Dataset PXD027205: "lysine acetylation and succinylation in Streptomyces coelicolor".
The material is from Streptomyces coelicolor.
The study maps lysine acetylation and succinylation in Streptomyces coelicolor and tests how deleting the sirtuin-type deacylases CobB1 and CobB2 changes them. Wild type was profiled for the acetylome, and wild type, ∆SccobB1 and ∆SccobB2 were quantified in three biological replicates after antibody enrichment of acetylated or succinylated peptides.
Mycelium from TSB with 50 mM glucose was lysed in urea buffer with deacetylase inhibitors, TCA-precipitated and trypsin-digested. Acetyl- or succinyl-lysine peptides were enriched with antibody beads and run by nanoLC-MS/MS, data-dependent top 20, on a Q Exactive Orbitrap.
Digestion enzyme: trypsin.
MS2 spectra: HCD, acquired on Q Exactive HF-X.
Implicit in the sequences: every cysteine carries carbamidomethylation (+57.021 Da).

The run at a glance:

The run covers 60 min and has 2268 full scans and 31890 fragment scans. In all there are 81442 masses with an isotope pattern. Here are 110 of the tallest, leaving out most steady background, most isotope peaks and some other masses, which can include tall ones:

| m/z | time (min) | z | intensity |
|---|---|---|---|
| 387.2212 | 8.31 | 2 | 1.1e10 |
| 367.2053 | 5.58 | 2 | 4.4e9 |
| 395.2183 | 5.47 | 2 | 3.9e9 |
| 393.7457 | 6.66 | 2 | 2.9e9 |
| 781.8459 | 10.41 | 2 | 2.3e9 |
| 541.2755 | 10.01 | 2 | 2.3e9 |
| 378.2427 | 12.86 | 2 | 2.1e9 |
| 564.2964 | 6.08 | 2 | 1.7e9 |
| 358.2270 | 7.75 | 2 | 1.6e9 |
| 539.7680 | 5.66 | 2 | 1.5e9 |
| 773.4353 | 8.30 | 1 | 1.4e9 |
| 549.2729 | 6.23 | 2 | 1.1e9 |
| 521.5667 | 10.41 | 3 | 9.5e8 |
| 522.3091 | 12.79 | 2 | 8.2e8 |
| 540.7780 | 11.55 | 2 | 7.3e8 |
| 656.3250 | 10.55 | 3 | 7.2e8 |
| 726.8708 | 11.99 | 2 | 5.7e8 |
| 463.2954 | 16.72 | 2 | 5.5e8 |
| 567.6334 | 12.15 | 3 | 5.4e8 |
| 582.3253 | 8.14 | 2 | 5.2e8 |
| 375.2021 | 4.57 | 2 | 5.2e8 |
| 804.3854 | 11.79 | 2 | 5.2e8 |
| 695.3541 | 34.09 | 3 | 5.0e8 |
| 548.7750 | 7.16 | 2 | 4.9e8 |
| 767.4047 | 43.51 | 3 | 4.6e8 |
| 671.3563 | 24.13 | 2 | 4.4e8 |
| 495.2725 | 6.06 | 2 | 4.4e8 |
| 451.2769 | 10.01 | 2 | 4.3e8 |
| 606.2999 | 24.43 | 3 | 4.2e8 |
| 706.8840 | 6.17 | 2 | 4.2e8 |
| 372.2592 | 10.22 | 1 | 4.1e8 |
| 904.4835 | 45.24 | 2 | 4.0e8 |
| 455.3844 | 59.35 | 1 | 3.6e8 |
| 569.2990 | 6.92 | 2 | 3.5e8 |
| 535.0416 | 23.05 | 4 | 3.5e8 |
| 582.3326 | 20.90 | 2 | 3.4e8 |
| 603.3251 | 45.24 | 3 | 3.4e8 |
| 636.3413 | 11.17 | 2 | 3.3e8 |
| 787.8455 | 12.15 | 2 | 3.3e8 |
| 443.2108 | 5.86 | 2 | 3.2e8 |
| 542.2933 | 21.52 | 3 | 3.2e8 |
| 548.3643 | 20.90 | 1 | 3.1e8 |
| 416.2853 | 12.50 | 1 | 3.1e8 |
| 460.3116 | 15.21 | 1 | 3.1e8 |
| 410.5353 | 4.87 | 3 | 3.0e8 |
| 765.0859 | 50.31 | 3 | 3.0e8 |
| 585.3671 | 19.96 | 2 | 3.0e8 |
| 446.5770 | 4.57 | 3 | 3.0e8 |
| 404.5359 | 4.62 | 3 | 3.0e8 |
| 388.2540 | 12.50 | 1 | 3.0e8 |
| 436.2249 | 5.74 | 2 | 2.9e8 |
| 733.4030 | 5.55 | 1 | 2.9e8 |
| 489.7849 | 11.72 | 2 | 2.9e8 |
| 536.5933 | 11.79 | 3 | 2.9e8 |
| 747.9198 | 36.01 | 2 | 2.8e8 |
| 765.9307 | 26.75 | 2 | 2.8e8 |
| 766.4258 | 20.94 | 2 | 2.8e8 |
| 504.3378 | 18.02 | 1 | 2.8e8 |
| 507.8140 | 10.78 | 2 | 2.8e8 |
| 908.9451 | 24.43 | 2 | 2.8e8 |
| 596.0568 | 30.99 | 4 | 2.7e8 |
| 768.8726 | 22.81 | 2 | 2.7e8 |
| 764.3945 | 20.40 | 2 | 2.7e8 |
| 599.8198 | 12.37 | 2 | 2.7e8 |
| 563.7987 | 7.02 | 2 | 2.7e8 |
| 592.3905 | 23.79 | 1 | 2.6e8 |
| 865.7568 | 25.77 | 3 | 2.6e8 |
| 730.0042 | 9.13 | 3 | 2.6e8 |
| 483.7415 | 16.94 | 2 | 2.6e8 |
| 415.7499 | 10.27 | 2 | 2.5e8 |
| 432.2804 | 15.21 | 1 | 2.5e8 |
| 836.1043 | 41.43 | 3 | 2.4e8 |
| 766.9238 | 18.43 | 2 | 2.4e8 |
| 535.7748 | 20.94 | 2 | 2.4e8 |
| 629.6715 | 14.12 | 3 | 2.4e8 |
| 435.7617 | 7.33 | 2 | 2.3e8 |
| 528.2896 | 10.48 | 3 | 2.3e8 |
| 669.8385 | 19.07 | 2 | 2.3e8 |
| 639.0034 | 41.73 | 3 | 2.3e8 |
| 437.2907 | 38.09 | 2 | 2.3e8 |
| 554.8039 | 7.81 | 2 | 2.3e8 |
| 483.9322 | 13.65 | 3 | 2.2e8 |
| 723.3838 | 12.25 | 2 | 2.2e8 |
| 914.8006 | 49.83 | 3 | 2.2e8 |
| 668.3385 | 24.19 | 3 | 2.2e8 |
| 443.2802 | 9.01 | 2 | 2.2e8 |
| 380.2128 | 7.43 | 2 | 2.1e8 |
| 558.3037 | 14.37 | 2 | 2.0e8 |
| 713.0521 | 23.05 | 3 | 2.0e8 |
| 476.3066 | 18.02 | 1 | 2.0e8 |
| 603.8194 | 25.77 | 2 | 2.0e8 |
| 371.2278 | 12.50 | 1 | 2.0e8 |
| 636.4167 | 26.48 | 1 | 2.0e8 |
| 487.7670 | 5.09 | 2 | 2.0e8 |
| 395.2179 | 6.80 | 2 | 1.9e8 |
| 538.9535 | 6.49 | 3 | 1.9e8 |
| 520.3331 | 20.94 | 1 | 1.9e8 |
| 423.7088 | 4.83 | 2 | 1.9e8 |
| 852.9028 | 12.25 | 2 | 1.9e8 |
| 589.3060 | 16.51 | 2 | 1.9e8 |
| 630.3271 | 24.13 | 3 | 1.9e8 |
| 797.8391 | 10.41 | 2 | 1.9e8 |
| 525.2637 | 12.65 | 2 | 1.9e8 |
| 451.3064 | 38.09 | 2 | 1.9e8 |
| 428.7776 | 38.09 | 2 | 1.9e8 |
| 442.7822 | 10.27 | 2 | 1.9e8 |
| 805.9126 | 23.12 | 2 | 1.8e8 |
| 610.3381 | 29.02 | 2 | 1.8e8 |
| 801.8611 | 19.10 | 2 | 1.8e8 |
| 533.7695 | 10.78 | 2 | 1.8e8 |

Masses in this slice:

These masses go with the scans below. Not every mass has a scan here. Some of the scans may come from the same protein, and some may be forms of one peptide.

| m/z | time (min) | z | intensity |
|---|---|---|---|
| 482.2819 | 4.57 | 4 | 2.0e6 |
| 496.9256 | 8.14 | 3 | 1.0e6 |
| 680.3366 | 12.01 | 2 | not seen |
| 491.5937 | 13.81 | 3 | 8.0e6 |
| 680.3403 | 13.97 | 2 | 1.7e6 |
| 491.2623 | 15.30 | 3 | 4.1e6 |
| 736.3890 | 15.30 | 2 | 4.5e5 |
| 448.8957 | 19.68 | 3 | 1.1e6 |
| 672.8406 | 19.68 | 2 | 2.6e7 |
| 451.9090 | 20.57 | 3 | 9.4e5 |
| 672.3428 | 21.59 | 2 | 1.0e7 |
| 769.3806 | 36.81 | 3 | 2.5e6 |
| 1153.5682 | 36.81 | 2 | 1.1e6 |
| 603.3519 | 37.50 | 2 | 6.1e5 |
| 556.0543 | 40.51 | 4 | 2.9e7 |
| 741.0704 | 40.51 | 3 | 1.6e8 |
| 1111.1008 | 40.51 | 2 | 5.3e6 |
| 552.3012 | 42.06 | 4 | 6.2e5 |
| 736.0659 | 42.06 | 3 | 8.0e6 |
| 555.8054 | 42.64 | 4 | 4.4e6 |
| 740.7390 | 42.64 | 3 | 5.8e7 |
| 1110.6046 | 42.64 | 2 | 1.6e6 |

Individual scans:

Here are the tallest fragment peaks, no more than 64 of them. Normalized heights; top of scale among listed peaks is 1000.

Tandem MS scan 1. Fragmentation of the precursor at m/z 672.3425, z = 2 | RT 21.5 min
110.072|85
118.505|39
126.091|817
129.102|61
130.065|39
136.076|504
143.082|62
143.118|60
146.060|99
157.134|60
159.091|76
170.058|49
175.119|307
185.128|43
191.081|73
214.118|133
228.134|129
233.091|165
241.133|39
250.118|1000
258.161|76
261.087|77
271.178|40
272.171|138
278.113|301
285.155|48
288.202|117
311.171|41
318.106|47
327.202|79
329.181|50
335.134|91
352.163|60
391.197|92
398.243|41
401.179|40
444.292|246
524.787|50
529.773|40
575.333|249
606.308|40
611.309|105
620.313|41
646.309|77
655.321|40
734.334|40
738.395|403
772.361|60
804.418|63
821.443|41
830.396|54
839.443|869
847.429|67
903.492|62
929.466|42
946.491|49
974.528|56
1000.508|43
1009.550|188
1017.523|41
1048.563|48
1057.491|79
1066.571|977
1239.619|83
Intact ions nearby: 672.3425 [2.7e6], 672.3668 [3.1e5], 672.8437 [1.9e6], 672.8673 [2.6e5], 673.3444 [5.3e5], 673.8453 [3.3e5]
Top hit: NYGK[Acetyl]TYMGVIR (99%)
Source protein: thioredoxin-dependent peroxiredoxin (SCO2901, Q9KZQ2)
Peak annotations: 126.091 = immonium K(ac)-17; 136.076 = immonium Y; 143.118 = immonium K(ac); 175.119 = y1; 228.134 = internal GK[Acetyl]; 250.118 = a2; 261.087 = b2-17; 271.178 = y2-17; 278.113 = b2; 288.202 = y2; 311.171 = internal GK[Acetyl]T-18; 318.106 = b3-17; 329.181 = internal GK[Acetyl]T; 335.134 = b3; 391.197 = internal YGK[Acetyl]; 444.292 = y4; 524.787 = y9-18^2; 575.333 = y5; 738.395 = y6; 839.443 = y7; 1009.550 = y8; 1048.563 = y9-18; 1066.571 = y9

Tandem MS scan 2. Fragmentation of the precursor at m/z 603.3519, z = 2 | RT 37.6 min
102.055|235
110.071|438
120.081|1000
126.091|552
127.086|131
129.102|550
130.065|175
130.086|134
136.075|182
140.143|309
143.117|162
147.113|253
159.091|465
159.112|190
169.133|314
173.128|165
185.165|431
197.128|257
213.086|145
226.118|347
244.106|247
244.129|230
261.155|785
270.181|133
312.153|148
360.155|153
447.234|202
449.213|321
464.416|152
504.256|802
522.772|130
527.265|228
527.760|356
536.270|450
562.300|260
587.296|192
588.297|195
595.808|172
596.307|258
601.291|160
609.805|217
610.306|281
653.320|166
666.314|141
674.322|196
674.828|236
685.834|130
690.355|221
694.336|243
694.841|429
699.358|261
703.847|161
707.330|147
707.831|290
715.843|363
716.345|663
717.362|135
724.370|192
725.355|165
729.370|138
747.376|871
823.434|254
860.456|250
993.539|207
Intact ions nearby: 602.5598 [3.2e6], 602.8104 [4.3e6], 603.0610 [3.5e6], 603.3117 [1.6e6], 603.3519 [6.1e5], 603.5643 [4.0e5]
Top hit: IVK[Acetyl]VMDFALK (75%)
Source protein: Propionyl-CoA carboxylase complex B subunit (pccB, Q7AKI7), if the peptide is right
Peak annotations: 120.081 = immonium F; 126.091 = immonium K(ac)-17; 129.102 = y1-18; 130.086 = y1-17; 143.117 = immonium K(ac); 147.113 = y1; 185.165 = a2; 707.330 = y6-17; 724.370 = y6; 823.434 = y7; 993.539 = y8

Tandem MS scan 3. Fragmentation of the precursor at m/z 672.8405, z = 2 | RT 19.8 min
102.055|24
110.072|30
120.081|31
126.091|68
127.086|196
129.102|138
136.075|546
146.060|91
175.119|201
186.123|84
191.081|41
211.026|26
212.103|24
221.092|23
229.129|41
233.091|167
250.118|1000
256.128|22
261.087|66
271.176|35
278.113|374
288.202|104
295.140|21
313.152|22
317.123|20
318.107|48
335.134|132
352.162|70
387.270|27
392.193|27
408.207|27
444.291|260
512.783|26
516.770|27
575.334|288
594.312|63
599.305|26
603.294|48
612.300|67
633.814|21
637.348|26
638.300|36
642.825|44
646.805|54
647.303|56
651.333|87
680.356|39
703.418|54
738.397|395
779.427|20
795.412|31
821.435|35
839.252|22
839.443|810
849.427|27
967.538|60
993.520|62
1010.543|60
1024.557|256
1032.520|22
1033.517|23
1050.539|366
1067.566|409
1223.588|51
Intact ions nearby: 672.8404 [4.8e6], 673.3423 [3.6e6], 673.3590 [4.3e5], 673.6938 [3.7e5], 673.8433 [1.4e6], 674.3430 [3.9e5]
Compared with scan 1, the neutral mass is about 1.00 Da heavier. Shared peaks include that scan's b2, b3, y1, y2, y4, y5, y6 and y7. Shifted by that mass: that scan's y8 to 1010.543, y9 to 1067.566.
Top hit: NYGK[Carbamyl]TYMGVIR (90%)
Source protein: thioredoxin-dependent peroxiredoxin (SCO2901, Q9KZQ2)
Peak annotations: 136.075 = immonium Y; 175.119 = y1; 221.092 = internal YG; 229.129 = internal GK[Carbamyl]; 250.118 = a2; 261.087 = b2-17; 271.176 = y2-17; 278.113 = b2; 288.202 = y2; 295.140 = b5-18^2; 317.123 = b3-18; 318.107 = b3-17; 335.134 = b3; 387.270 = y3; 392.193 = internal YGK[Carbamyl]; 444.291 = y4; 575.334 = y5; 738.397 = y6; 821.435 = y7-18; 839.443 = y7; 993.520 = y8-17; 1010.543 = y8; 1050.539 = y9-17; 1067.566 = y9

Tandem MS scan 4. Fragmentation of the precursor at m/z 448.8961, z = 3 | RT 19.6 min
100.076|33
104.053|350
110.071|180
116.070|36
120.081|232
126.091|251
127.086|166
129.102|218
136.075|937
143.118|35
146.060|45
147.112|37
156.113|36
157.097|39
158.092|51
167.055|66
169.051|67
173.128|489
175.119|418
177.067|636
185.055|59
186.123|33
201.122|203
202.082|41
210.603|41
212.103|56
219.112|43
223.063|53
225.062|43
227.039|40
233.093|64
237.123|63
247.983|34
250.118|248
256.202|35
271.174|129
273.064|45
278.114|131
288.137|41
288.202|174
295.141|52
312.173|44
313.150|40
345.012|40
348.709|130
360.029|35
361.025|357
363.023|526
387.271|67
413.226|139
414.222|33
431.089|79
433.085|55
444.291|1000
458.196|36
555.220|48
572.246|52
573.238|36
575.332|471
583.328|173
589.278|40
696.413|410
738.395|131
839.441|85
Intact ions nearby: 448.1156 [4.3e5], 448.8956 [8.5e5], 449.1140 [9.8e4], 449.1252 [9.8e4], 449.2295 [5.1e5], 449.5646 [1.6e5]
Top hit: NYGK[Acetyl]TYMGVIR picked at isotope +1 (90%)
Source protein: thioredoxin-dependent peroxiredoxin (SCO2901, Q9KZQ2)
Peak annotations: 104.053 = immonium M; 126.091 = immonium K(ac)-17; 129.102 = internal GV-28; 136.075 = immonium Y; 143.118 = immonium K(ac); 157.097 = internal GV; 158.092 = y1-17; 175.119 = y1; 250.118 = a2; 271.174 = y2-17; 278.114 = b2; 288.137 = internal MGV; 288.202 = y2; 387.271 = y3; 444.291 = y4; 575.332 = y5; 738.395 = y6; 839.441 = y7

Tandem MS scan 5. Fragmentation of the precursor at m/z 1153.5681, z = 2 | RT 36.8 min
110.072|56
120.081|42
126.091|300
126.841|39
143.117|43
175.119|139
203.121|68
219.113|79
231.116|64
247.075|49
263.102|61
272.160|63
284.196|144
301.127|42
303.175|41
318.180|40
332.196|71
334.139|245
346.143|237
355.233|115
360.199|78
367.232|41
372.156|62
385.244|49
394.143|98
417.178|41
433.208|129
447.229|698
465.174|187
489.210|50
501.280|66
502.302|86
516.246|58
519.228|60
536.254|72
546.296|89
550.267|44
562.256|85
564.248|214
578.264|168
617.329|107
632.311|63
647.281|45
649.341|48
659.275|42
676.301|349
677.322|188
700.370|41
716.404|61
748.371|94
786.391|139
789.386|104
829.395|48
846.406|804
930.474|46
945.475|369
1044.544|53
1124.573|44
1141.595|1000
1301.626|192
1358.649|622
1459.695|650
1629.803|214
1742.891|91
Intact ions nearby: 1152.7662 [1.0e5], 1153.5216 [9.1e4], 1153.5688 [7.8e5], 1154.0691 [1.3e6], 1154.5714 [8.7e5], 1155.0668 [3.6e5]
Top hit: VMDFALK[Acetyl]TGCPVVGINDSGGAR (99%)
Source protein: Propionyl-CoA carboxylase complex B subunit (pccB, Q7AKI7)
Peak annotations: 120.081 = immonium F; 126.091 = immonium K(ac)-17; 143.117 = immonium K(ac); 175.119 = y1; 203.121 = a2; 219.113 = internal FA; 231.116 = b2; 247.075 = internal MD; 263.102 = internal DF; 272.160 = internal K[Acetyl]T; 284.196 = internal LK[Acetyl]; 303.175 = y3; 332.196 = internal FAL; 334.139 = internal DFA; 346.143 = b3; 355.233 = internal ALK[Acetyl]; 360.199 = y4; 367.232 = internal LK[Acetyl]T-18; 385.244 = internal LK[Acetyl]T; 394.143 = internal MDF; 447.229 = y5; 489.210 = internal K[Acetyl]TGC; 502.302 = internal FALK[Acetyl]; 536.254 = a5; 562.256 = y6; 564.248 = b5; 659.275 = y7-17; 676.301 = y7; 789.386 = y8; 846.406 = y9; 930.474 = b8-18; 945.475 = y10; 1044.544 = y11; 1124.573 = y12-17; 1141.595 = y12; 1301.626 = y13; 1358.649 = y14; 1459.695 = y15; 1629.803 = y16; 1742.891 = y17

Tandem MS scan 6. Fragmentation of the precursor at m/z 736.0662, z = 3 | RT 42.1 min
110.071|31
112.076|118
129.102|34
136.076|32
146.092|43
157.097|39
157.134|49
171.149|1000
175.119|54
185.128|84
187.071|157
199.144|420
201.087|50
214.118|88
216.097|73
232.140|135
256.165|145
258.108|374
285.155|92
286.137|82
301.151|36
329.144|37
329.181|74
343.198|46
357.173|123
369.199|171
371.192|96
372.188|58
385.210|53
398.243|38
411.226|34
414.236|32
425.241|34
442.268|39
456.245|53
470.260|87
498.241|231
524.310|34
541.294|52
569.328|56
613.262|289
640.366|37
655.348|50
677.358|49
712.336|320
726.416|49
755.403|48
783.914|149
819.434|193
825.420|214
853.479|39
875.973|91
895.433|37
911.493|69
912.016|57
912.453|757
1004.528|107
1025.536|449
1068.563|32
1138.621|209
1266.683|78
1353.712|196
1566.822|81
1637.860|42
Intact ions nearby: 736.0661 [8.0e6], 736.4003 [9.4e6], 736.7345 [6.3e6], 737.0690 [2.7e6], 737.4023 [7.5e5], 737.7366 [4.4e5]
Top hit: VVGEALAGK[Formyl]SQLLSLVDEHGR (90%)
Source protein: ATP-binding protein (SCO5169, Q9FBI9)
Peak annotations: 110.071 = immonium H; 129.102 = internal VG-28; 157.097 = internal VG; 157.134 = internal AL-28; 171.149 = a2; 175.119 = y1; 185.128 = internal AL; 187.071 = internal GE; 199.144 = b2; 201.087 = internal EA; 214.118 = internal GK[Formyl]; 216.097 = internal SQ; 232.140 = y2; 256.165 = b3; 258.108 = internal GEA; 285.155 = internal AGK[Formyl]; 286.137 = internal VGE; 301.151 = internal GK[Formyl]S; 329.181 = internal SQL; 369.199 = y3; 371.192 = internal GEAL; 372.188 = internal K[Formyl]SQ; 385.210 = b4; 442.268 = internal SQLL; 456.245 = b5; 498.241 = y4; 569.328 = b6; 640.366 = b7; 677.358 = y12^2; 712.336 = y6; 755.403 = y13^2; 783.914 = y14^2; 819.434 = y15^2; 825.420 = y7; 853.479 = b9; 875.973 = y16^2; 895.433 = y8-17; 911.493 = y17^2; 912.453 = y8; 1004.528 = y19^2; 1025.536 = y9; 1068.563 = b11; 1138.621 = y10; 1266.683 = y11; 1353.712 = y12; 1566.822 = y14; 1637.860 = y15

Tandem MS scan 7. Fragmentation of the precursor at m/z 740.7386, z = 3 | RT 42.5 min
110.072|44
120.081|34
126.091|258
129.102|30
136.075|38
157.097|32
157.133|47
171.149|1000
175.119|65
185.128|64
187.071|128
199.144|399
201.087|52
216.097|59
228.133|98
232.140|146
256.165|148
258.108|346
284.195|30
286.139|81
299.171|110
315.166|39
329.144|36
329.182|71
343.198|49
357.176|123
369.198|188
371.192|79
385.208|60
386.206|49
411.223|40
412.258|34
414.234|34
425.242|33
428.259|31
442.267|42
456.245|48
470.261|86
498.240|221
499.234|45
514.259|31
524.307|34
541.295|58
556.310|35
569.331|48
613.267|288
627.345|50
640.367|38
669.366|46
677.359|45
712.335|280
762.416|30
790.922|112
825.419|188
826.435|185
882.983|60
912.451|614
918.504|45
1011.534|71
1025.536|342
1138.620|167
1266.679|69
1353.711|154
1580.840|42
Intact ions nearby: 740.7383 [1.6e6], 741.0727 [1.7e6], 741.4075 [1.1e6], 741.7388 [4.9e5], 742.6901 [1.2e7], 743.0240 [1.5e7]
Relative to scan 6, this peptide measures about 14.02 Da heavier. Recurring here: that scan's y6, y7, y8, y9, y10, y11, y12 and y12^2. Moved by the same mass, divided by the ion's charge: that scan's y13^2 to 762.416, y14 to 1580.840, y14^2 to 790.922, y15^2 to 826.435, y16^2 to 882.983.
Top hit: VVGEALAGK[Acetyl]SQLLSLVDEHGR (99%)
Source protein: ATP-binding protein (SCO5169, Q9FBI9)
Peak annotations: 110.072 = immonium H; 126.091 = immonium K(ac)-17; 129.102 = internal VG-28; 157.097 = internal VG; 157.133 = internal AL-28; 171.149 = a2; 175.119 = y1; 185.128 = internal AL; 187.071 = internal GE; 199.144 = b2; 201.087 = internal EA; 216.097 = internal SQ; 228.133 = internal GK[Acetyl]; 232.140 = y2; 256.165 = b3; 258.108 = internal GEA; 286.139 = internal VGE; 299.171 = internal AGK[Acetyl]; 315.166 = internal GK[Acetyl]S; 329.182 = internal SQL; 357.176 = internal VGEA; 369.198 = y3; 371.192 = internal GEAL; 385.208 = b4; 386.206 = internal K[Acetyl]SQ; 412.258 = internal LAGK[Acetyl]; 425.242 = b9-18^2; 442.267 = internal SQLL; 456.245 = b5; 498.240 = y4; 569.331 = b6; 613.267 = y5; 640.367 = b7; 677.359 = y12^2; 712.335 = y6; 762.416 = y13^2; 790.922 = y14^2; 825.419 = y7; 826.435 = y15^2; 882.983 = y16^2; 912.451 = y8; 918.504 = y17^2; 1011.534 = y19^2; 1025.536 = y9; 1138.620 = y10; 1266.679 = y11; 1353.711 = y12; 1580.840 = y14

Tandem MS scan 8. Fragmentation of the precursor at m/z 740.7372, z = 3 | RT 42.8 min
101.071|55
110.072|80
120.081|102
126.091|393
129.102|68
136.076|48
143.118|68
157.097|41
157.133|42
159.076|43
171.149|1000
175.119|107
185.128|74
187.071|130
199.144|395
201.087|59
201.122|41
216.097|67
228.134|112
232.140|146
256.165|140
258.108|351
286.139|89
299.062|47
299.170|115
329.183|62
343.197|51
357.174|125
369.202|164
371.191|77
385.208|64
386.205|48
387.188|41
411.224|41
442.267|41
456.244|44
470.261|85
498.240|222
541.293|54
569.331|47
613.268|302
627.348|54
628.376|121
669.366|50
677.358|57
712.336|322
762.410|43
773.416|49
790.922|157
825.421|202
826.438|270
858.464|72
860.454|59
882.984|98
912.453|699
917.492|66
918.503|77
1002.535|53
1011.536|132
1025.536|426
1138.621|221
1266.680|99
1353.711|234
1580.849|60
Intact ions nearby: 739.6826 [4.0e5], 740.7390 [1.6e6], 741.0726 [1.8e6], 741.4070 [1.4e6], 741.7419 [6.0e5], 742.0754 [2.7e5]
Same precursor as scan 7 and at about the same time. The peaks in common include that scan's y12^2, y13^2, y14, y14^2, y15^2, y16^2, y17^2 and y19^2.
Top hit: VVGEALAGK[Acetyl]SQLLSLVDEHGR (99%)
Source protein: ATP-binding protein (SCO5169, Q9FBI9)
Peak annotations: 101.071 = immonium Q; 110.072 = immonium H; 126.091 = immonium K(ac)-17; 129.102 = internal VG-28; 143.118 = immonium K(ac); 157.097 = internal VG; 157.133 = internal AL-28; 159.076 = internal GE-28; 171.149 = a2; 175.119 = y1; 185.128 = internal AL; 187.071 = internal GE; 199.144 = b2; 201.087 = internal EA; 201.122 = internal LS; 216.097 = internal SQ; 228.134 = internal GK[Acetyl]; 232.140 = y2; 256.165 = b3; 258.108 = internal GEA; 286.139 = internal VGE; 299.170 = internal AGK[Acetyl]; 329.183 = internal SQL; 357.174 = internal VGEA; 369.202 = y3; 371.191 = internal GEAL; 385.208 = b4; 386.205 = internal K[Acetyl]SQ; 442.267 = internal SQLL; 456.244 = b5; 498.240 = y4; 569.331 = b6; 613.268 = y5; 677.358 = y12^2; 712.336 = y6; 762.410 = y13^2; 790.922 = y14^2; 825.421 = y7; 826.438 = y15^2; 882.984 = y16^2; 912.453 = y8; 917.492 = b18-18^2; 918.503 = y17^2; 1002.535 = y19-18^2; 1011.536 = y19^2; 1025.536 = y9; 1138.621 = y10; 1266.680 = y11; 1353.711 = y12; 1580.849 = y14

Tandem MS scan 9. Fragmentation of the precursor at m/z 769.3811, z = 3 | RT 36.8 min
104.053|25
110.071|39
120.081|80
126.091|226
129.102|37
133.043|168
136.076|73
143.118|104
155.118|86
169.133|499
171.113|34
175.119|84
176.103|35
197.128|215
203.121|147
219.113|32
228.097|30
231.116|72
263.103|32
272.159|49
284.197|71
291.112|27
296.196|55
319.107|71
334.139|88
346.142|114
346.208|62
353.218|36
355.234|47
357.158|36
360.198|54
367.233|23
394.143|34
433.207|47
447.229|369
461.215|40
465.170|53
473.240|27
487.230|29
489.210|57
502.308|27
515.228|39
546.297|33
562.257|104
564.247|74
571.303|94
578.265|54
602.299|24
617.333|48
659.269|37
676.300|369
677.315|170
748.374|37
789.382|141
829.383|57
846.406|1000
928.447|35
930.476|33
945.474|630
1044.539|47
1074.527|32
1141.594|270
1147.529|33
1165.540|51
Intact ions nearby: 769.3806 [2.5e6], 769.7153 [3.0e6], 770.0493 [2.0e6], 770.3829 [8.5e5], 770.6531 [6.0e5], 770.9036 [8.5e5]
The same neutral mass as scan 5, in a different charge state and at about the same time. Recurring here: scan 5's y5, y6, y7, y8, y9, y10, y11 and y12.
Top hit: VMDFALK[Acetyl]TGCPVVGINDSGGAR (99%)
Source protein: Propionyl-CoA carboxylase complex B subunit (pccB, Q7AKI7)
Peak annotations: 104.053 = immonium M; 120.081 = immonium F; 126.091 = immonium K(ac)-17; 133.043 = immonium C(cam); 143.118 = immonium K(ac); 169.133 = internal PV-28; 171.113 = internal GI; 175.119 = y1; 197.128 = internal PV; 203.121 = a2; 219.113 = internal FA; 231.116 = b2; 263.103 = internal DF; 272.159 = internal K[Acetyl]T; 284.197 = internal LK[Acetyl]; 296.196 = internal PVV; 319.107 = internal TGC; 334.139 = internal DFA; 346.142 = b3; 353.218 = internal PVVG; 355.234 = internal ALK[Acetyl]; 357.158 = internal CPV; 360.198 = y4; 394.143 = internal MDF; 447.229 = y5; 473.240 = y10^2; 489.210 = internal K[Acetyl]TGC; 562.257 = y6; 564.247 = b5; 571.303 = y12^2; 659.269 = y7-17; 676.300 = y7; 789.382 = y8; 829.383 = y9-17; 846.406 = y9; 928.447 = y10-17; 930.476 = b8-18; 945.474 = y10; 1044.539 = y11; 1141.594 = y12; 1147.529 = b10-18; 1165.540 = b10

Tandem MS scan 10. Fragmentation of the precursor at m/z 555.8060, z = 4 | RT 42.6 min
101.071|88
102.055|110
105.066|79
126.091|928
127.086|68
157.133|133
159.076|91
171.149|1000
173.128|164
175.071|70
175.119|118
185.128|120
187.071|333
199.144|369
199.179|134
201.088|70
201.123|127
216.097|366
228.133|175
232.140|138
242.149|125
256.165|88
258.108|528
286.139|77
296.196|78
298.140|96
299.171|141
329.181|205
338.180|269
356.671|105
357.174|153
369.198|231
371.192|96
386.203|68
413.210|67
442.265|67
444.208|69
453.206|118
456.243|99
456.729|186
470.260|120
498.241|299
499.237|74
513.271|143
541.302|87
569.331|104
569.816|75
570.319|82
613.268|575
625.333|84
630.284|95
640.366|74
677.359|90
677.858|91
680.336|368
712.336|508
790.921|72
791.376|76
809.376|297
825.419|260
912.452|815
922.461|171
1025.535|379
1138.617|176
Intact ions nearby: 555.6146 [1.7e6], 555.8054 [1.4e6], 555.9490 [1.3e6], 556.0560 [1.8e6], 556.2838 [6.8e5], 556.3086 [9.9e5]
The same neutral mass as scan 7, in a different charge state and at about the same time. The peaks in common include scan 7's y5, y6, y7, y8, y9, y10, y12^2 and y14^2.
Top hit: VVGEALAGK[Acetyl]SQLLSLVDEHGR (99%)
Source protein: ATP-binding protein (SCO5169, Q9FBI9)
Peak annotations: 101.071 = immonium Q; 102.055 = immonium E; 126.091 = immonium K(ac)-17; 157.133 = internal AL-28; 159.076 = internal GE-28; 171.149 = a2; 173.128 = internal LS-28; 175.119 = y1; 185.128 = internal AL; 187.071 = internal GE; 199.144 = b2; 201.088 = internal EA; 201.123 = internal LS; 216.097 = internal SQ; 228.133 = internal GK[Acetyl]; 232.140 = y2; 242.149 = internal QL; 256.165 = b3; 258.108 = internal GEA; 286.139 = internal VGE; 299.171 = internal AGK[Acetyl]; 329.181 = internal SQL; 356.671 = y6^2; 357.174 = internal VGEA; 369.198 = y3; 371.192 = internal GEAL; 386.203 = internal K[Acetyl]SQ; 413.210 = y7^2; 442.265 = internal SQLL; 456.243 = b5; 456.729 = y8^2; 498.241 = y4; 513.271 = y9^2; 569.331 = b6; 569.816 = y10^2; 570.319 = y10^2 13C; 613.268 = y5; 625.333 = y11-17^2; 640.366 = b7; 677.359 = y12^2; 677.858 = y12^2 13C; 712.336 = y6; 790.921 = y14^2; 825.419 = y7; 912.452 = y8; 1025.535 = y9; 1138.617 = y10

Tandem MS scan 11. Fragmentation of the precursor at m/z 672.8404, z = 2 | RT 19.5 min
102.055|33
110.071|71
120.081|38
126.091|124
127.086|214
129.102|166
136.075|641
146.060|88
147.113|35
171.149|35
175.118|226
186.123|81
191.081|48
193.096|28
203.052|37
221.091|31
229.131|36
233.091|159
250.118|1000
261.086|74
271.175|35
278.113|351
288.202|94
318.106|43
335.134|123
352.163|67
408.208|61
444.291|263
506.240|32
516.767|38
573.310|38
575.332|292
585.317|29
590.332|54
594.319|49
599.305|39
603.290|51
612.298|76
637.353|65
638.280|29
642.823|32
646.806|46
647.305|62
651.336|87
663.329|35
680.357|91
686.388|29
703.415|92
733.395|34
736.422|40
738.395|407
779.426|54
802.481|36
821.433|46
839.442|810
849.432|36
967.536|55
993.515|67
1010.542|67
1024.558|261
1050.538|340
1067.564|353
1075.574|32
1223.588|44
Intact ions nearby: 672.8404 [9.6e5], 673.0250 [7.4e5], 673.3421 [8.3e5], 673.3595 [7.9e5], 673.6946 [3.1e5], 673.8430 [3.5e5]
The same precursor as scan 3 and at about the same time. Recurring here: scan 3's y1, y2, y4, y5, y6, y7, y8 and y9.
Top hit: NYGK[Carbamyl]TYMGVIR (90%)
Source protein: thioredoxin-dependent peroxiredoxin (SCO2901, Q9KZQ2)
Peak annotations: 136.075 = immonium Y; 175.118 = y1; 193.096 = internal YG-28; 221.091 = internal YG; 229.131 = internal GK[Carbamyl]; 250.118 = a2; 261.086 = b2-17; 271.175 = y2-17; 278.113 = b2; 288.202 = y2; 318.106 = b3-17; 335.134 = b3; 444.291 = y4; 506.240 = b4; 575.332 = y5; 738.395 = y6; 821.433 = y7-18; 839.442 = y7; 993.515 = y8-17; 1010.542 = y8; 1050.538 = y9-17; 1067.564 = y9

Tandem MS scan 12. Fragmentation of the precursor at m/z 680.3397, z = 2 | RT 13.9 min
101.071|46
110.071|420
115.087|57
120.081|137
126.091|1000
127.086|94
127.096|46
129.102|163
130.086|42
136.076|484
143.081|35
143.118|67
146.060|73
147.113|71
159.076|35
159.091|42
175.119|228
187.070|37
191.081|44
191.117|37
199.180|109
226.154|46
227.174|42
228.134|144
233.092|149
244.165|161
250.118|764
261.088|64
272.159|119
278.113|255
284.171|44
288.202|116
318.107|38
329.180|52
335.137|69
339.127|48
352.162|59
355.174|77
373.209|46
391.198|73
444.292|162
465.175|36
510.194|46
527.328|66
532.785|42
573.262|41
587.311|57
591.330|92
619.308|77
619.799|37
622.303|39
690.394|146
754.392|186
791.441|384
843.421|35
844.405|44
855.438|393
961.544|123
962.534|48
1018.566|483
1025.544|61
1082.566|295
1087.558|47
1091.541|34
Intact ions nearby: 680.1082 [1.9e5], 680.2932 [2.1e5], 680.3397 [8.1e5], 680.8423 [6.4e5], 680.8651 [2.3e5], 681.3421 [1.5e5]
Against scan 1, this peptide measures about 15.99 Da heavier. Recurring here: scan 1's b2, b3, y1, y2 and y4. Shifted by that mass: that scan's y5 to 591.330, y6 to 754.392, y7 to 855.438, y8 to 1025.544, y9 to 1082.566.
Top hit: NYGK[Acetyl]TYM[Oxidation]GVIR (99%)
Source protein: thioredoxin-dependent peroxiredoxin (SCO2901, Q9KZQ2)
Peak annotations: 126.091 = immonium K(ac)-17; 127.096 = immonium K(ac)-17 13C; 136.076 = immonium Y; 143.118 = immonium K(ac); 175.119 = y1; 250.118 = a2; 261.088 = b2-17; 278.113 = b2; 288.202 = y2; 318.107 = b3-17; 329.180 = internal GK[Acetyl]T; 335.137 = b3; 391.198 = internal YGK[Acetyl]; 444.292 = y4; 527.328 = y5-64; 532.785 = y9-18^2; 591.330 = y5; 690.394 = y6-64; 754.392 = y6; 791.441 = y7-64; 855.438 = y7; 961.544 = y8-64; 1018.566 = y9-64; 1025.544 = y8; 1082.566 = y9

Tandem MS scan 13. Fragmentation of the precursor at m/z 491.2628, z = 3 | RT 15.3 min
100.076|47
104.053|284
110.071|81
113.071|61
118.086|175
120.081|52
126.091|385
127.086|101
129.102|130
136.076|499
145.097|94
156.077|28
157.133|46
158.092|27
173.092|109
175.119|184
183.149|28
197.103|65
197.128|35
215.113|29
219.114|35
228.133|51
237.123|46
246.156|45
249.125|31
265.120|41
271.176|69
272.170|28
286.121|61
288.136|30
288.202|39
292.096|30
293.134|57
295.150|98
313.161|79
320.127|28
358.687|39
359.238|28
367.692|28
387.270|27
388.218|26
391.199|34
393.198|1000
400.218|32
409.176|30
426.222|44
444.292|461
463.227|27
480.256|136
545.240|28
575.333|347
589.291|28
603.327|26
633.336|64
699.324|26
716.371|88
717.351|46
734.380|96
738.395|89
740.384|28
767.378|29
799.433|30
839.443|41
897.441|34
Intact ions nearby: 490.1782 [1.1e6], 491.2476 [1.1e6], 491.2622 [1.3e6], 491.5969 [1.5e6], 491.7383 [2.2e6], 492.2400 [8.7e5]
Compared with scan 1, the neutral mass is about 128.10 Da heavier. Shared peaks include scan 1's y1, y2, y4, y5, y6 and y7. Shifted by that mass: scan 1's b3 to 463.227 (b4 here).
Top hit: KNYGK[Acetyl]TYMGVIR (99%)
Source protein: thioredoxin-dependent peroxiredoxin (SCO2901, Q9KZQ2)
Peak annotations: 104.053 = immonium M; 113.071 = b2-18^2; 126.091 = immonium K(ac)-17; 136.076 = immonium Y; 158.092 = y1-17; 175.119 = y1; 228.133 = internal GK[Acetyl]; 271.176 = y2-17; 288.136 = internal MGV; 288.202 = y2; 358.687 = b6-18^2; 367.692 = b6^2; 387.270 = y3; 391.199 = internal YGK[Acetyl]; 444.292 = y4; 463.227 = b4; 575.333 = y5; 633.336 = b5; 716.371 = b6-18; 717.351 = b6-17; 734.380 = b6; 738.395 = y6; 839.443 = y7; 897.441 = b7

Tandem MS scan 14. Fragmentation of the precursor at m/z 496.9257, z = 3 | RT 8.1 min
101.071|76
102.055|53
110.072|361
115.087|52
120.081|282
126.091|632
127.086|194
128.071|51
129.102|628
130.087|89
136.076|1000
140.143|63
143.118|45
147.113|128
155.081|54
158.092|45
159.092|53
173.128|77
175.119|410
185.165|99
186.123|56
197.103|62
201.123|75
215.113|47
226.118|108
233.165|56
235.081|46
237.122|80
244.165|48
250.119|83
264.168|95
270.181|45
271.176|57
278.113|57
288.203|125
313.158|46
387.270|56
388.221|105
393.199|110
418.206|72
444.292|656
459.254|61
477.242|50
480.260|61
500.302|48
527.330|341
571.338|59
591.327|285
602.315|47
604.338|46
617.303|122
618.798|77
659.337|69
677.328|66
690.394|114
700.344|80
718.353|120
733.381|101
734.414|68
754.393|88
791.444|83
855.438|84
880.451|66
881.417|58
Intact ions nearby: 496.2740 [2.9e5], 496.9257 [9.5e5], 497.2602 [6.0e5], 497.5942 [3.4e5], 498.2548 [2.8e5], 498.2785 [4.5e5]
Top hit: KNYGK[Acetyl]TYM[Oxidation]GVIR picked at isotope +1 (85%)
Source protein: thioredoxin-dependent peroxiredoxin (SCO2901, Q9KZQ2)
Peak annotations: 126.091 = immonium K(ac)-17; 136.076 = immonium Y; 143.118 = immonium K(ac); 158.092 = y1-17; 175.119 = y1; 226.118 = b2-17; 270.181 = internal GVI; 271.176 = y2-17; 288.203 = y2; 387.270 = y3; 444.292 = y4; 527.330 = y5-64; 591.327 = y5; 690.394 = y6-64; 754.393 = y6; 791.444 = y7-64; 855.438 = y7

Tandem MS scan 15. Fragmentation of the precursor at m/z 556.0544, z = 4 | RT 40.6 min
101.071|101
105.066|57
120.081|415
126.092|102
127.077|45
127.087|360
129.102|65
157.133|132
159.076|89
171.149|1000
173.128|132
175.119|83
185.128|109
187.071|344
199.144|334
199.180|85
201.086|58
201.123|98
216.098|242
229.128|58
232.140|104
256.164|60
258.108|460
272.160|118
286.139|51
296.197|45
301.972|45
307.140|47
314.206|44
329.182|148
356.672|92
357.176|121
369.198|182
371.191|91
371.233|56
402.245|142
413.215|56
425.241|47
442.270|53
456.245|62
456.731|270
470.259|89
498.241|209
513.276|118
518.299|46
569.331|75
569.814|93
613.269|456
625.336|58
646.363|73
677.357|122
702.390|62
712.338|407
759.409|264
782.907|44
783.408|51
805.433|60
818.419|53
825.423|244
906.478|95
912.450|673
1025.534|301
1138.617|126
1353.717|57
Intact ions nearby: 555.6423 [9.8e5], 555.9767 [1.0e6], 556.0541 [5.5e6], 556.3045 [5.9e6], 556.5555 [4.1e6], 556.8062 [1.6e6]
Top hit: VVGEALAGK[Acetyl]SQLLSLVDEHGR picked at isotope +1 (99%)
Source protein: ATP-binding protein (SCO5169, Q9FBI9)
Peak annotations: 101.071 = immonium Q; 126.092 = immonium K(ac)-17; 157.133 = internal AL-28; 159.076 = internal GE-28; 171.149 = a2; 173.128 = internal LS-28; 175.119 = y1; 185.128 = internal AL; 187.071 = internal GE; 199.144 = b2; 201.086 = internal EA; 201.123 = internal LS; 216.098 = internal SQ; 232.140 = y2; 256.164 = b3; 258.108 = internal GEA; 286.139 = internal VGE; 296.197 = internal LLS-18; 307.140 = y5^2; 314.206 = internal LLS; 329.182 = internal SQL; 356.672 = y6^2; 357.176 = internal VGEA; 369.198 = y3; 371.191 = internal GEAL; 413.215 = y7^2; 425.241 = b9-18^2; 456.245 = b5; 456.731 = y8^2; 498.241 = y4; 513.276 = y9^2; 569.331 = b6; 569.814 = y10^2; 613.269 = y5; 625.336 = y11-17^2; 646.363 = b13-17^2; 677.357 = y12^2; 712.338 = y6; 825.423 = y7; 912.450 = y8; 1025.534 = y9; 1138.617 = y10; 1353.717 = y12

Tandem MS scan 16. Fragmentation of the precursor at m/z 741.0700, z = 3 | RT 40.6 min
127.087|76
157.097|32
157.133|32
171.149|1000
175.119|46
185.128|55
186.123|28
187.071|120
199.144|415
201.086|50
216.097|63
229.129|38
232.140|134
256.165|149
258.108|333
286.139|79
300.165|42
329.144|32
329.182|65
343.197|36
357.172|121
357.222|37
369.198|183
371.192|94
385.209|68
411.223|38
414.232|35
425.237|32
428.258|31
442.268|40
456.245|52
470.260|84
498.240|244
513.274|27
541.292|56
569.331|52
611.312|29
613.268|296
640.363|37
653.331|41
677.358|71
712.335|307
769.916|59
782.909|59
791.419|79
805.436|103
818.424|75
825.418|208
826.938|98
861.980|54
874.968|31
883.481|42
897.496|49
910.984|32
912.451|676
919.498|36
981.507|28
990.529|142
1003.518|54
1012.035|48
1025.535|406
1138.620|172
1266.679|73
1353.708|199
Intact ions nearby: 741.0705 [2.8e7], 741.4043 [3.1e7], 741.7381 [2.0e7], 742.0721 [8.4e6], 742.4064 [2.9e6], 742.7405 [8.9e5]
Against scan 10, this peptide measures about 0.99 Da heavier. Shared peaks include that scan's y5, y6, y7, y8, y9, y9^2, y10 and y12^2. Moved by the same mass, divided by the ion's charge: scan 10's y14^2 to 791.419.
Top hit: VVGEALAGK[Carbamyl]SQLLSLVDEHGR (90%)
Source protein: ATP-binding protein (SCO5169, Q9FBI9)
Peak annotations: 157.097 = internal VG; 157.133 = internal AL-28; 171.149 = a2; 175.119 = y1; 185.128 = internal AL; 187.071 = internal GE; 199.144 = b2; 201.086 = internal EA; 216.097 = internal SQ; 229.129 = internal GK[Carbamyl]; 232.140 = y2; 256.165 = b3; 258.108 = internal GEA; 286.139 = internal VGE; 300.165 = internal AGK[Carbamyl]; 329.182 = internal SQL; 369.198 = y3; 371.192 = internal GEAL; 385.209 = b4; 442.268 = internal SQLL; 456.245 = b5; 498.240 = y4; 513.274 = y9^2; 569.331 = b6; 613.268 = y5; 640.363 = b7; 677.358 = y12^2; 712.335 = y6; 782.909 = y14-17^2; 791.419 = y14^2; 818.424 = y15-17^2; 825.418 = y7; 826.938 = y15^2; 874.968 = y16-17^2; 883.481 = y16^2; 912.451 = y8; 1003.518 = y19-17^2; 1012.035 = y19^2; 1025.535 = y9; 1138.620 = y10; 1266.679 = y11; 1353.708 = y12

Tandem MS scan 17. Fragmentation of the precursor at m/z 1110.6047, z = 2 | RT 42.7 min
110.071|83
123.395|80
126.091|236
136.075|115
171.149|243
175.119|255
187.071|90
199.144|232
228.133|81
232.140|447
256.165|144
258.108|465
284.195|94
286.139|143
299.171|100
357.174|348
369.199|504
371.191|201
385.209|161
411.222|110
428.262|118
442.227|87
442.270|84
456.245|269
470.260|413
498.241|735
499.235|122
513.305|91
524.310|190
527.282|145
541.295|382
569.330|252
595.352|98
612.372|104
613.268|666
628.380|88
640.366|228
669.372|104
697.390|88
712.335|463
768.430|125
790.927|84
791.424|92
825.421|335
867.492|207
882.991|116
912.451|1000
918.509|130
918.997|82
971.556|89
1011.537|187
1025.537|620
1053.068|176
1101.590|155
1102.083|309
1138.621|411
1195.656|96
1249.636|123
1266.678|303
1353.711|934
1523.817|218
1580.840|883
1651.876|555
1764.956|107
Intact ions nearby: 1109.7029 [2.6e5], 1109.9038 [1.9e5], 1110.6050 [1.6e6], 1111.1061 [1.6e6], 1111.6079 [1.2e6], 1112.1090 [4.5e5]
The same neutral mass as scan 10, in a different charge state and at about the same time. Recurring here: scan 10's y4, y5, y6, y7, y8, y9, y10 and y14^2.
Top hit: VVGEALAGK[Acetyl]SQLLSLVDEHGR (99%)
Source protein: ATP-binding protein (SCO5169, Q9FBI9)
Peak annotations: 110.071 = immonium H; 126.091 = immonium K(ac)-17; 171.149 = a2; 175.119 = y1; 187.071 = internal GE; 199.144 = b2; 228.133 = internal GK[Acetyl]; 232.140 = y2; 256.165 = b3; 258.108 = internal GEA; 286.139 = internal VGE; 299.171 = internal AGK[Acetyl]; 357.174 = internal VGEA; 369.199 = y3; 371.191 = internal GEAL; 385.209 = b4; 456.245 = b5; 498.241 = y4; 569.330 = b6; 612.372 = a7; 613.268 = y5; 640.366 = b7; 697.390 = b8; 712.335 = y6; 790.927 = y14^2; 791.424 = y14^2 13C; 825.421 = y7; 867.492 = b9; 882.991 = y16^2; 912.451 = y8; 918.509 = y17^2; 1011.537 = y19^2; 1025.537 = y9; 1101.590 = parent-18^2; 1102.083 = parent-17^2; 1138.621 = y10; 1266.678 = y11; 1353.711 = y12; 1523.817 = y13; 1580.840 = y14; 1651.876 = y15; 1764.956 = y16

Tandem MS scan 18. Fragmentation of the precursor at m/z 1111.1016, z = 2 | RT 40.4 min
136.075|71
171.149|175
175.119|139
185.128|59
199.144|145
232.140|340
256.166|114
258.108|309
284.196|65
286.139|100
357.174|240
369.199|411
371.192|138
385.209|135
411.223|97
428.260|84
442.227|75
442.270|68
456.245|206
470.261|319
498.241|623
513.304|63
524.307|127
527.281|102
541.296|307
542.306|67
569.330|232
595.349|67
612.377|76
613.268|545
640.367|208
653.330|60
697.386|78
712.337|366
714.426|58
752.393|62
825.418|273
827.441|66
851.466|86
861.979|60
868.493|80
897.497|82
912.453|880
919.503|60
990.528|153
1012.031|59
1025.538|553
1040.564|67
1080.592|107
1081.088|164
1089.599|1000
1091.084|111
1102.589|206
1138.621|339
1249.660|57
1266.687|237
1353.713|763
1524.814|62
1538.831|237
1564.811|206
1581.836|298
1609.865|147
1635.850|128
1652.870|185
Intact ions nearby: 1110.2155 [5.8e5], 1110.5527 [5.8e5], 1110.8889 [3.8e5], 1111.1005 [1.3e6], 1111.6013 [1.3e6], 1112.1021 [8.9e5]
The same neutral mass as scan 16, at another charge and at about the same time. Recurring here: that scan's y6, y7, y8, y9, y10, y11, y12 and y19^2.
Top hit: VVGEALAGK[Carbamyl]SQLLSLVDEHGR (90%)
Source protein: ATP-binding protein (SCO5169, Q9FBI9)
Peak annotations: 171.149 = a2; 175.119 = y1; 185.128 = internal AL; 199.144 = b2; 232.140 = y2; 256.166 = b3; 258.108 = internal GEA; 286.139 = internal VGE; 357.174 = internal VGEA; 369.199 = y3; 371.192 = internal GEAL; 385.209 = b4; 442.270 = internal SQLL; 456.245 = b5; 498.241 = y4; 569.330 = b6; 613.268 = y5; 640.367 = b7; 697.386 = b8; 712.337 = y6; 825.418 = y7; 851.466 = b9-17; 868.493 = b9; 912.453 = y8; 1012.031 = y19^2; 1025.538 = y9; 1102.589 = parent-17^2; 1138.621 = y10; 1249.660 = y11-17; 1266.687 = y11; 1353.713 = y12; 1524.814 = y13; 1564.811 = y14-17; 1581.836 = y14; 1635.850 = y15-17; 1652.870 = y15

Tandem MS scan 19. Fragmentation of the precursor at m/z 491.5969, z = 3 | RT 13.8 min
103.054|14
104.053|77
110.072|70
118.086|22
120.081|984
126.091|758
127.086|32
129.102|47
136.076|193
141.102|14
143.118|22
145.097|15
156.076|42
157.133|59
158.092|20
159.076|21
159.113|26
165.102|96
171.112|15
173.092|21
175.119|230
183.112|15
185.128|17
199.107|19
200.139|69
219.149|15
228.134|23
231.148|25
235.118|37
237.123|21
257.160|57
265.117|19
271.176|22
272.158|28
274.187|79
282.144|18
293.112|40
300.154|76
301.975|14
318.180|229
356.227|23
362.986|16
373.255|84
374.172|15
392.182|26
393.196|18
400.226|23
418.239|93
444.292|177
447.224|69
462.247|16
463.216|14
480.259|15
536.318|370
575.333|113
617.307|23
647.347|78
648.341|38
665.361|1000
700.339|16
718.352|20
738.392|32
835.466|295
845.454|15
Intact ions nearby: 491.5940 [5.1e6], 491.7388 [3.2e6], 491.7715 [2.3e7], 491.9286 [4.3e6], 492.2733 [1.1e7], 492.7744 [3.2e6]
Top hit: K[Acetyl]NYGKTYMGVIR picked at isotope +1 (55%); else KNYGK[Acetyl]TYMGVIR picked at isotope +1 (15%)
Source protein: thioredoxin-dependent peroxiredoxin (SCO2901, Q9KZQ2), if the peptide is right
Peak annotations under the best match: 104.053 = immonium M; 126.091 = immonium K(ac)-17; 136.076 = immonium Y; 143.118 = a1; 158.092 = y1-17; 175.119 = y1; 257.160 = a2; 271.176 = y2-17; 444.292 = y4; 575.333 = y5; 738.392 = y6

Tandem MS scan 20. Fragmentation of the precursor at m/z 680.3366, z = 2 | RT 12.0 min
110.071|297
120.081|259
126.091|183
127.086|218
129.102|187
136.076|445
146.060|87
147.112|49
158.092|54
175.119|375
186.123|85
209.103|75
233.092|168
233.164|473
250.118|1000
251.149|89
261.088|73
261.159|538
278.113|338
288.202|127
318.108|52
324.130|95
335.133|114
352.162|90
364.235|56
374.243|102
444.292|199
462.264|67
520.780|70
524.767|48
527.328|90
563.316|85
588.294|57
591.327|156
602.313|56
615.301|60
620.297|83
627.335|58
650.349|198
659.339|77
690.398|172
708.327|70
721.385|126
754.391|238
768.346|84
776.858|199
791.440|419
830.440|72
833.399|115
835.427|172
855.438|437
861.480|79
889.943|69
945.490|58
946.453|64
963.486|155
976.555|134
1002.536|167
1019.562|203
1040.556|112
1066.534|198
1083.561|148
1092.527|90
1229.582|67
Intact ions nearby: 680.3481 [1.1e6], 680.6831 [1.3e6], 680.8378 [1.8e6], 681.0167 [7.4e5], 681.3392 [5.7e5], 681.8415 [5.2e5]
The same precursor as scan 12, but 2 min earlier. Shared peaks include that scan's b2, b3, y1, y2, y4, y5, y6 and y7.
Top hit: NYGK[Acetyl]TYM[Oxidation]GVIR (90%)
Source protein: thioredoxin-dependent peroxiredoxin (SCO2901, Q9KZQ2)
Peak annotations: 126.091 = immonium K(ac)-17; 136.076 = immonium Y; 158.092 = y1-17; 175.119 = y1; 250.118 = a2; 261.088 = b2-17; 278.113 = b2; 288.202 = y2; 318.108 = b3-17; 335.133 = b3; 444.292 = y4; 527.328 = y5-64; 591.327 = y5; 754.391 = y6; 791.440 = y7-64; 855.438 = y7

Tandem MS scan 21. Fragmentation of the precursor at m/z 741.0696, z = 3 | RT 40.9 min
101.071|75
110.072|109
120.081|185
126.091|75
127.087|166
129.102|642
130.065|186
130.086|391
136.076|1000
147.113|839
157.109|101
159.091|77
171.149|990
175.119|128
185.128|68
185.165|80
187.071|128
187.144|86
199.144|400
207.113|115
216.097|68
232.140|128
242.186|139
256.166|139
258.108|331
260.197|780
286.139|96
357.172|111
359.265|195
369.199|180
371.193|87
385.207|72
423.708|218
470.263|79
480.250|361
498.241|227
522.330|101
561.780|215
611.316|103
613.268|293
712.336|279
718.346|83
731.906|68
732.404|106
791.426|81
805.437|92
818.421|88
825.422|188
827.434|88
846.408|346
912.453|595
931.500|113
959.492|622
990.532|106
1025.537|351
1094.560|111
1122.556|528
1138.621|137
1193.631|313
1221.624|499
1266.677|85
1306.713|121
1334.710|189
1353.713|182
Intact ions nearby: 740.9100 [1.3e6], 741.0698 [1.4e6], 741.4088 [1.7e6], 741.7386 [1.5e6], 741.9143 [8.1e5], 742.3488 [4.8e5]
The same precursor as scan 16 and at about the same time. Recurring here: scan 16's y6, y7, y8, y9, y10, y11, y12 and y14^2.
Top hit: VVGEALAGK[Carbamyl]SQLLSLVDEHGR (90%)
Source protein: ATP-binding protein (SCO5169, Q9FBI9)
Peak annotations: 101.071 = immonium Q; 110.072 = immonium H; 157.109 = y1-18; 171.149 = a2; 175.119 = y1; 199.144 = b2; 232.140 = y2; 256.166 = b3; 258.108 = internal GEA; 286.139 = internal VGE; 369.199 = y3; 371.193 = internal GEAL; 385.207 = b4; 498.241 = y4; 613.268 = y5; 712.336 = y6; 791.426 = y14^2; 818.421 = y15-17^2; 825.422 = y7; 912.453 = y8; 1025.537 = y9; 1138.621 = y10; 1266.677 = y11; 1353.713 = y12

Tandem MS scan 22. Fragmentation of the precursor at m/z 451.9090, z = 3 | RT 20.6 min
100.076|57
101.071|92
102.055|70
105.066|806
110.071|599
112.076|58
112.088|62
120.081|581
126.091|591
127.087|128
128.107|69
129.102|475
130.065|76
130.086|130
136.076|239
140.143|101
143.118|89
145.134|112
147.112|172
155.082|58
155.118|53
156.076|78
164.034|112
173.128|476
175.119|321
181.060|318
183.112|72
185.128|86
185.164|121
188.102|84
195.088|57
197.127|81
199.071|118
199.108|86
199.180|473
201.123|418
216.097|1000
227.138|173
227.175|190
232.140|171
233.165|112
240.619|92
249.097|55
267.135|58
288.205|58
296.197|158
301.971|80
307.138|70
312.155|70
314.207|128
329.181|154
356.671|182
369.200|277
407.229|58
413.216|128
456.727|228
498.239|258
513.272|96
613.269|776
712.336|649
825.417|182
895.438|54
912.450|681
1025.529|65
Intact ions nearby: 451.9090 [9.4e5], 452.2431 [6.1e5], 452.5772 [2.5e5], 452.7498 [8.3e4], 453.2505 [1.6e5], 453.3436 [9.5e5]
Relative to scan 6, this peptide measures about 852.47 Da lighter. Shared peaks include that scan's y1, y2, y3, y4, y6, y7, y8 and y9. Shifted by that mass: scan 6's b11 to 216.097 (b2 here).
Top hit: SQLLSLVDEHGR (99%)
Source protein: ATP-binding protein (SCO5169, Q9FBI9)
Peak annotations: 101.071 = immonium Q; 102.055 = immonium E; 110.071 = immonium H; 112.088 = immonium R-17; 173.128 = internal LS-28; 175.119 = y1; 183.112 = internal LS-18; 188.102 = a2; 195.088 = internal HG; 199.071 = b2-17; 199.180 = internal LL-28; 201.123 = internal LS; 216.097 = b2; 227.175 = internal LL; 232.140 = y2; 240.619 = y4-18^2; 296.197 = internal LLS-18; 307.138 = y5^2; 312.155 = b3-17; 314.207 = internal LLS; 329.181 = b3; 356.671 = y6^2; 369.200 = y3; 413.216 = y7^2; 456.727 = y8^2; 498.239 = y4; 513.272 = y9^2; 613.269 = y5; 712.336 = y6; 825.417 = y7; 912.450 = y8; 1025.529 = y9

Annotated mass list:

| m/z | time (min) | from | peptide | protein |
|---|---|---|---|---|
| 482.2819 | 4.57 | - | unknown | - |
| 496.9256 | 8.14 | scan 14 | KNYGK[Acetyl]TYM[Oxidation]GVIR picked at isotope +1 | thioredoxin-dependent peroxiredoxin (Q9KZQ2) |
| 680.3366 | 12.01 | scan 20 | NYGK[Acetyl]TYM[Oxidation]GVIR | thioredoxin-dependent peroxiredoxin (Q9KZQ2) |
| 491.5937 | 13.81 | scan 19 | K[Acetyl]NYGKTYMGVIR picked at isotope +1 (uncertain) | thioredoxin-dependent peroxiredoxin (Q9KZQ2), if the peptide is right |
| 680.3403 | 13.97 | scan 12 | NYGK[Acetyl]TYM[Oxidation]GVIR | thioredoxin-dependent peroxiredoxin (Q9KZQ2) |
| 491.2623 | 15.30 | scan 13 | KNYGK[Acetyl]TYMGVIR | thioredoxin-dependent peroxiredoxin (Q9KZQ2) |
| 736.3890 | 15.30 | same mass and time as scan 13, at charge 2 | KNYGK[Acetyl]TYMGVIR | thioredoxin-dependent peroxiredoxin (Q9KZQ2) |
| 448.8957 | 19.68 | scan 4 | NYGK[Acetyl]TYMGVIR picked at isotope +1 | thioredoxin-dependent peroxiredoxin (Q9KZQ2) |
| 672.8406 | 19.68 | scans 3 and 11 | NYGK[Carbamyl]TYMGVIR | thioredoxin-dependent peroxiredoxin (Q9KZQ2) |
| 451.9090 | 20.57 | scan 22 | SQLLSLVDEHGR | ATP-binding protein (Q9FBI9) |
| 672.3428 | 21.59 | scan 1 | NYGK[Acetyl]TYMGVIR | thioredoxin-dependent peroxiredoxin (Q9KZQ2) |
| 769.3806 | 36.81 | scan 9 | VMDFALK[Acetyl]TGCPVVGINDSGGAR | pccB |
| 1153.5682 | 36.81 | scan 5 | VMDFALK[Acetyl]TGCPVVGINDSGGAR | pccB |
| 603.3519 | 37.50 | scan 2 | IVK[Acetyl]VMDFALK (uncertain) | pccB, if the peptide is right |
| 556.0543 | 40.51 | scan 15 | VVGEALAGK[Acetyl]SQLLSLVDEHGR picked at isotope +1 | ATP-binding protein (Q9FBI9) |
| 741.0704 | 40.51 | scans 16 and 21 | VVGEALAGK[Carbamyl]SQLLSLVDEHGR | ATP-binding protein (Q9FBI9) |
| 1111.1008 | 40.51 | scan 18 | VVGEALAGK[Carbamyl]SQLLSLVDEHGR | ATP-binding protein (Q9FBI9) |
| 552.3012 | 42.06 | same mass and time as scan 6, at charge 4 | VVGEALAGK[Formyl]SQLLSLVDEHGR | ATP-binding protein (Q9FBI9) |
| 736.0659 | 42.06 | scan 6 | VVGEALAGK[Formyl]SQLLSLVDEHGR | ATP-binding protein (Q9FBI9) |
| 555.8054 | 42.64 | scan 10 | VVGEALAGK[Acetyl]SQLLSLVDEHGR | ATP-binding protein (Q9FBI9) |
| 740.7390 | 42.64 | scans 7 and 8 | VVGEALAGK[Acetyl]SQLLSLVDEHGR | ATP-binding protein (Q9FBI9) |
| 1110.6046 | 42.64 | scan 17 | VVGEALAGK[Acetyl]SQLLSLVDEHGR | ATP-binding protein (Q9FBI9) |

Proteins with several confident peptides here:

- Scans 1, 3, 4, 11, 12, 13, 14 and 20: 2 peptides of thioredoxin-dependent peroxiredoxin (SCO2901, Q9KZQ2). These scans cover residues 111-122 of its 155 residues. Scan 19 may belong here too.
- Scans 6, 7, 8, 10, 15, 16, 17, 18, 21 and 22: 2 peptides of ATP-binding protein (SCO5169, Q9FBI9). These scans cover residues 47-67 of its 94 residues.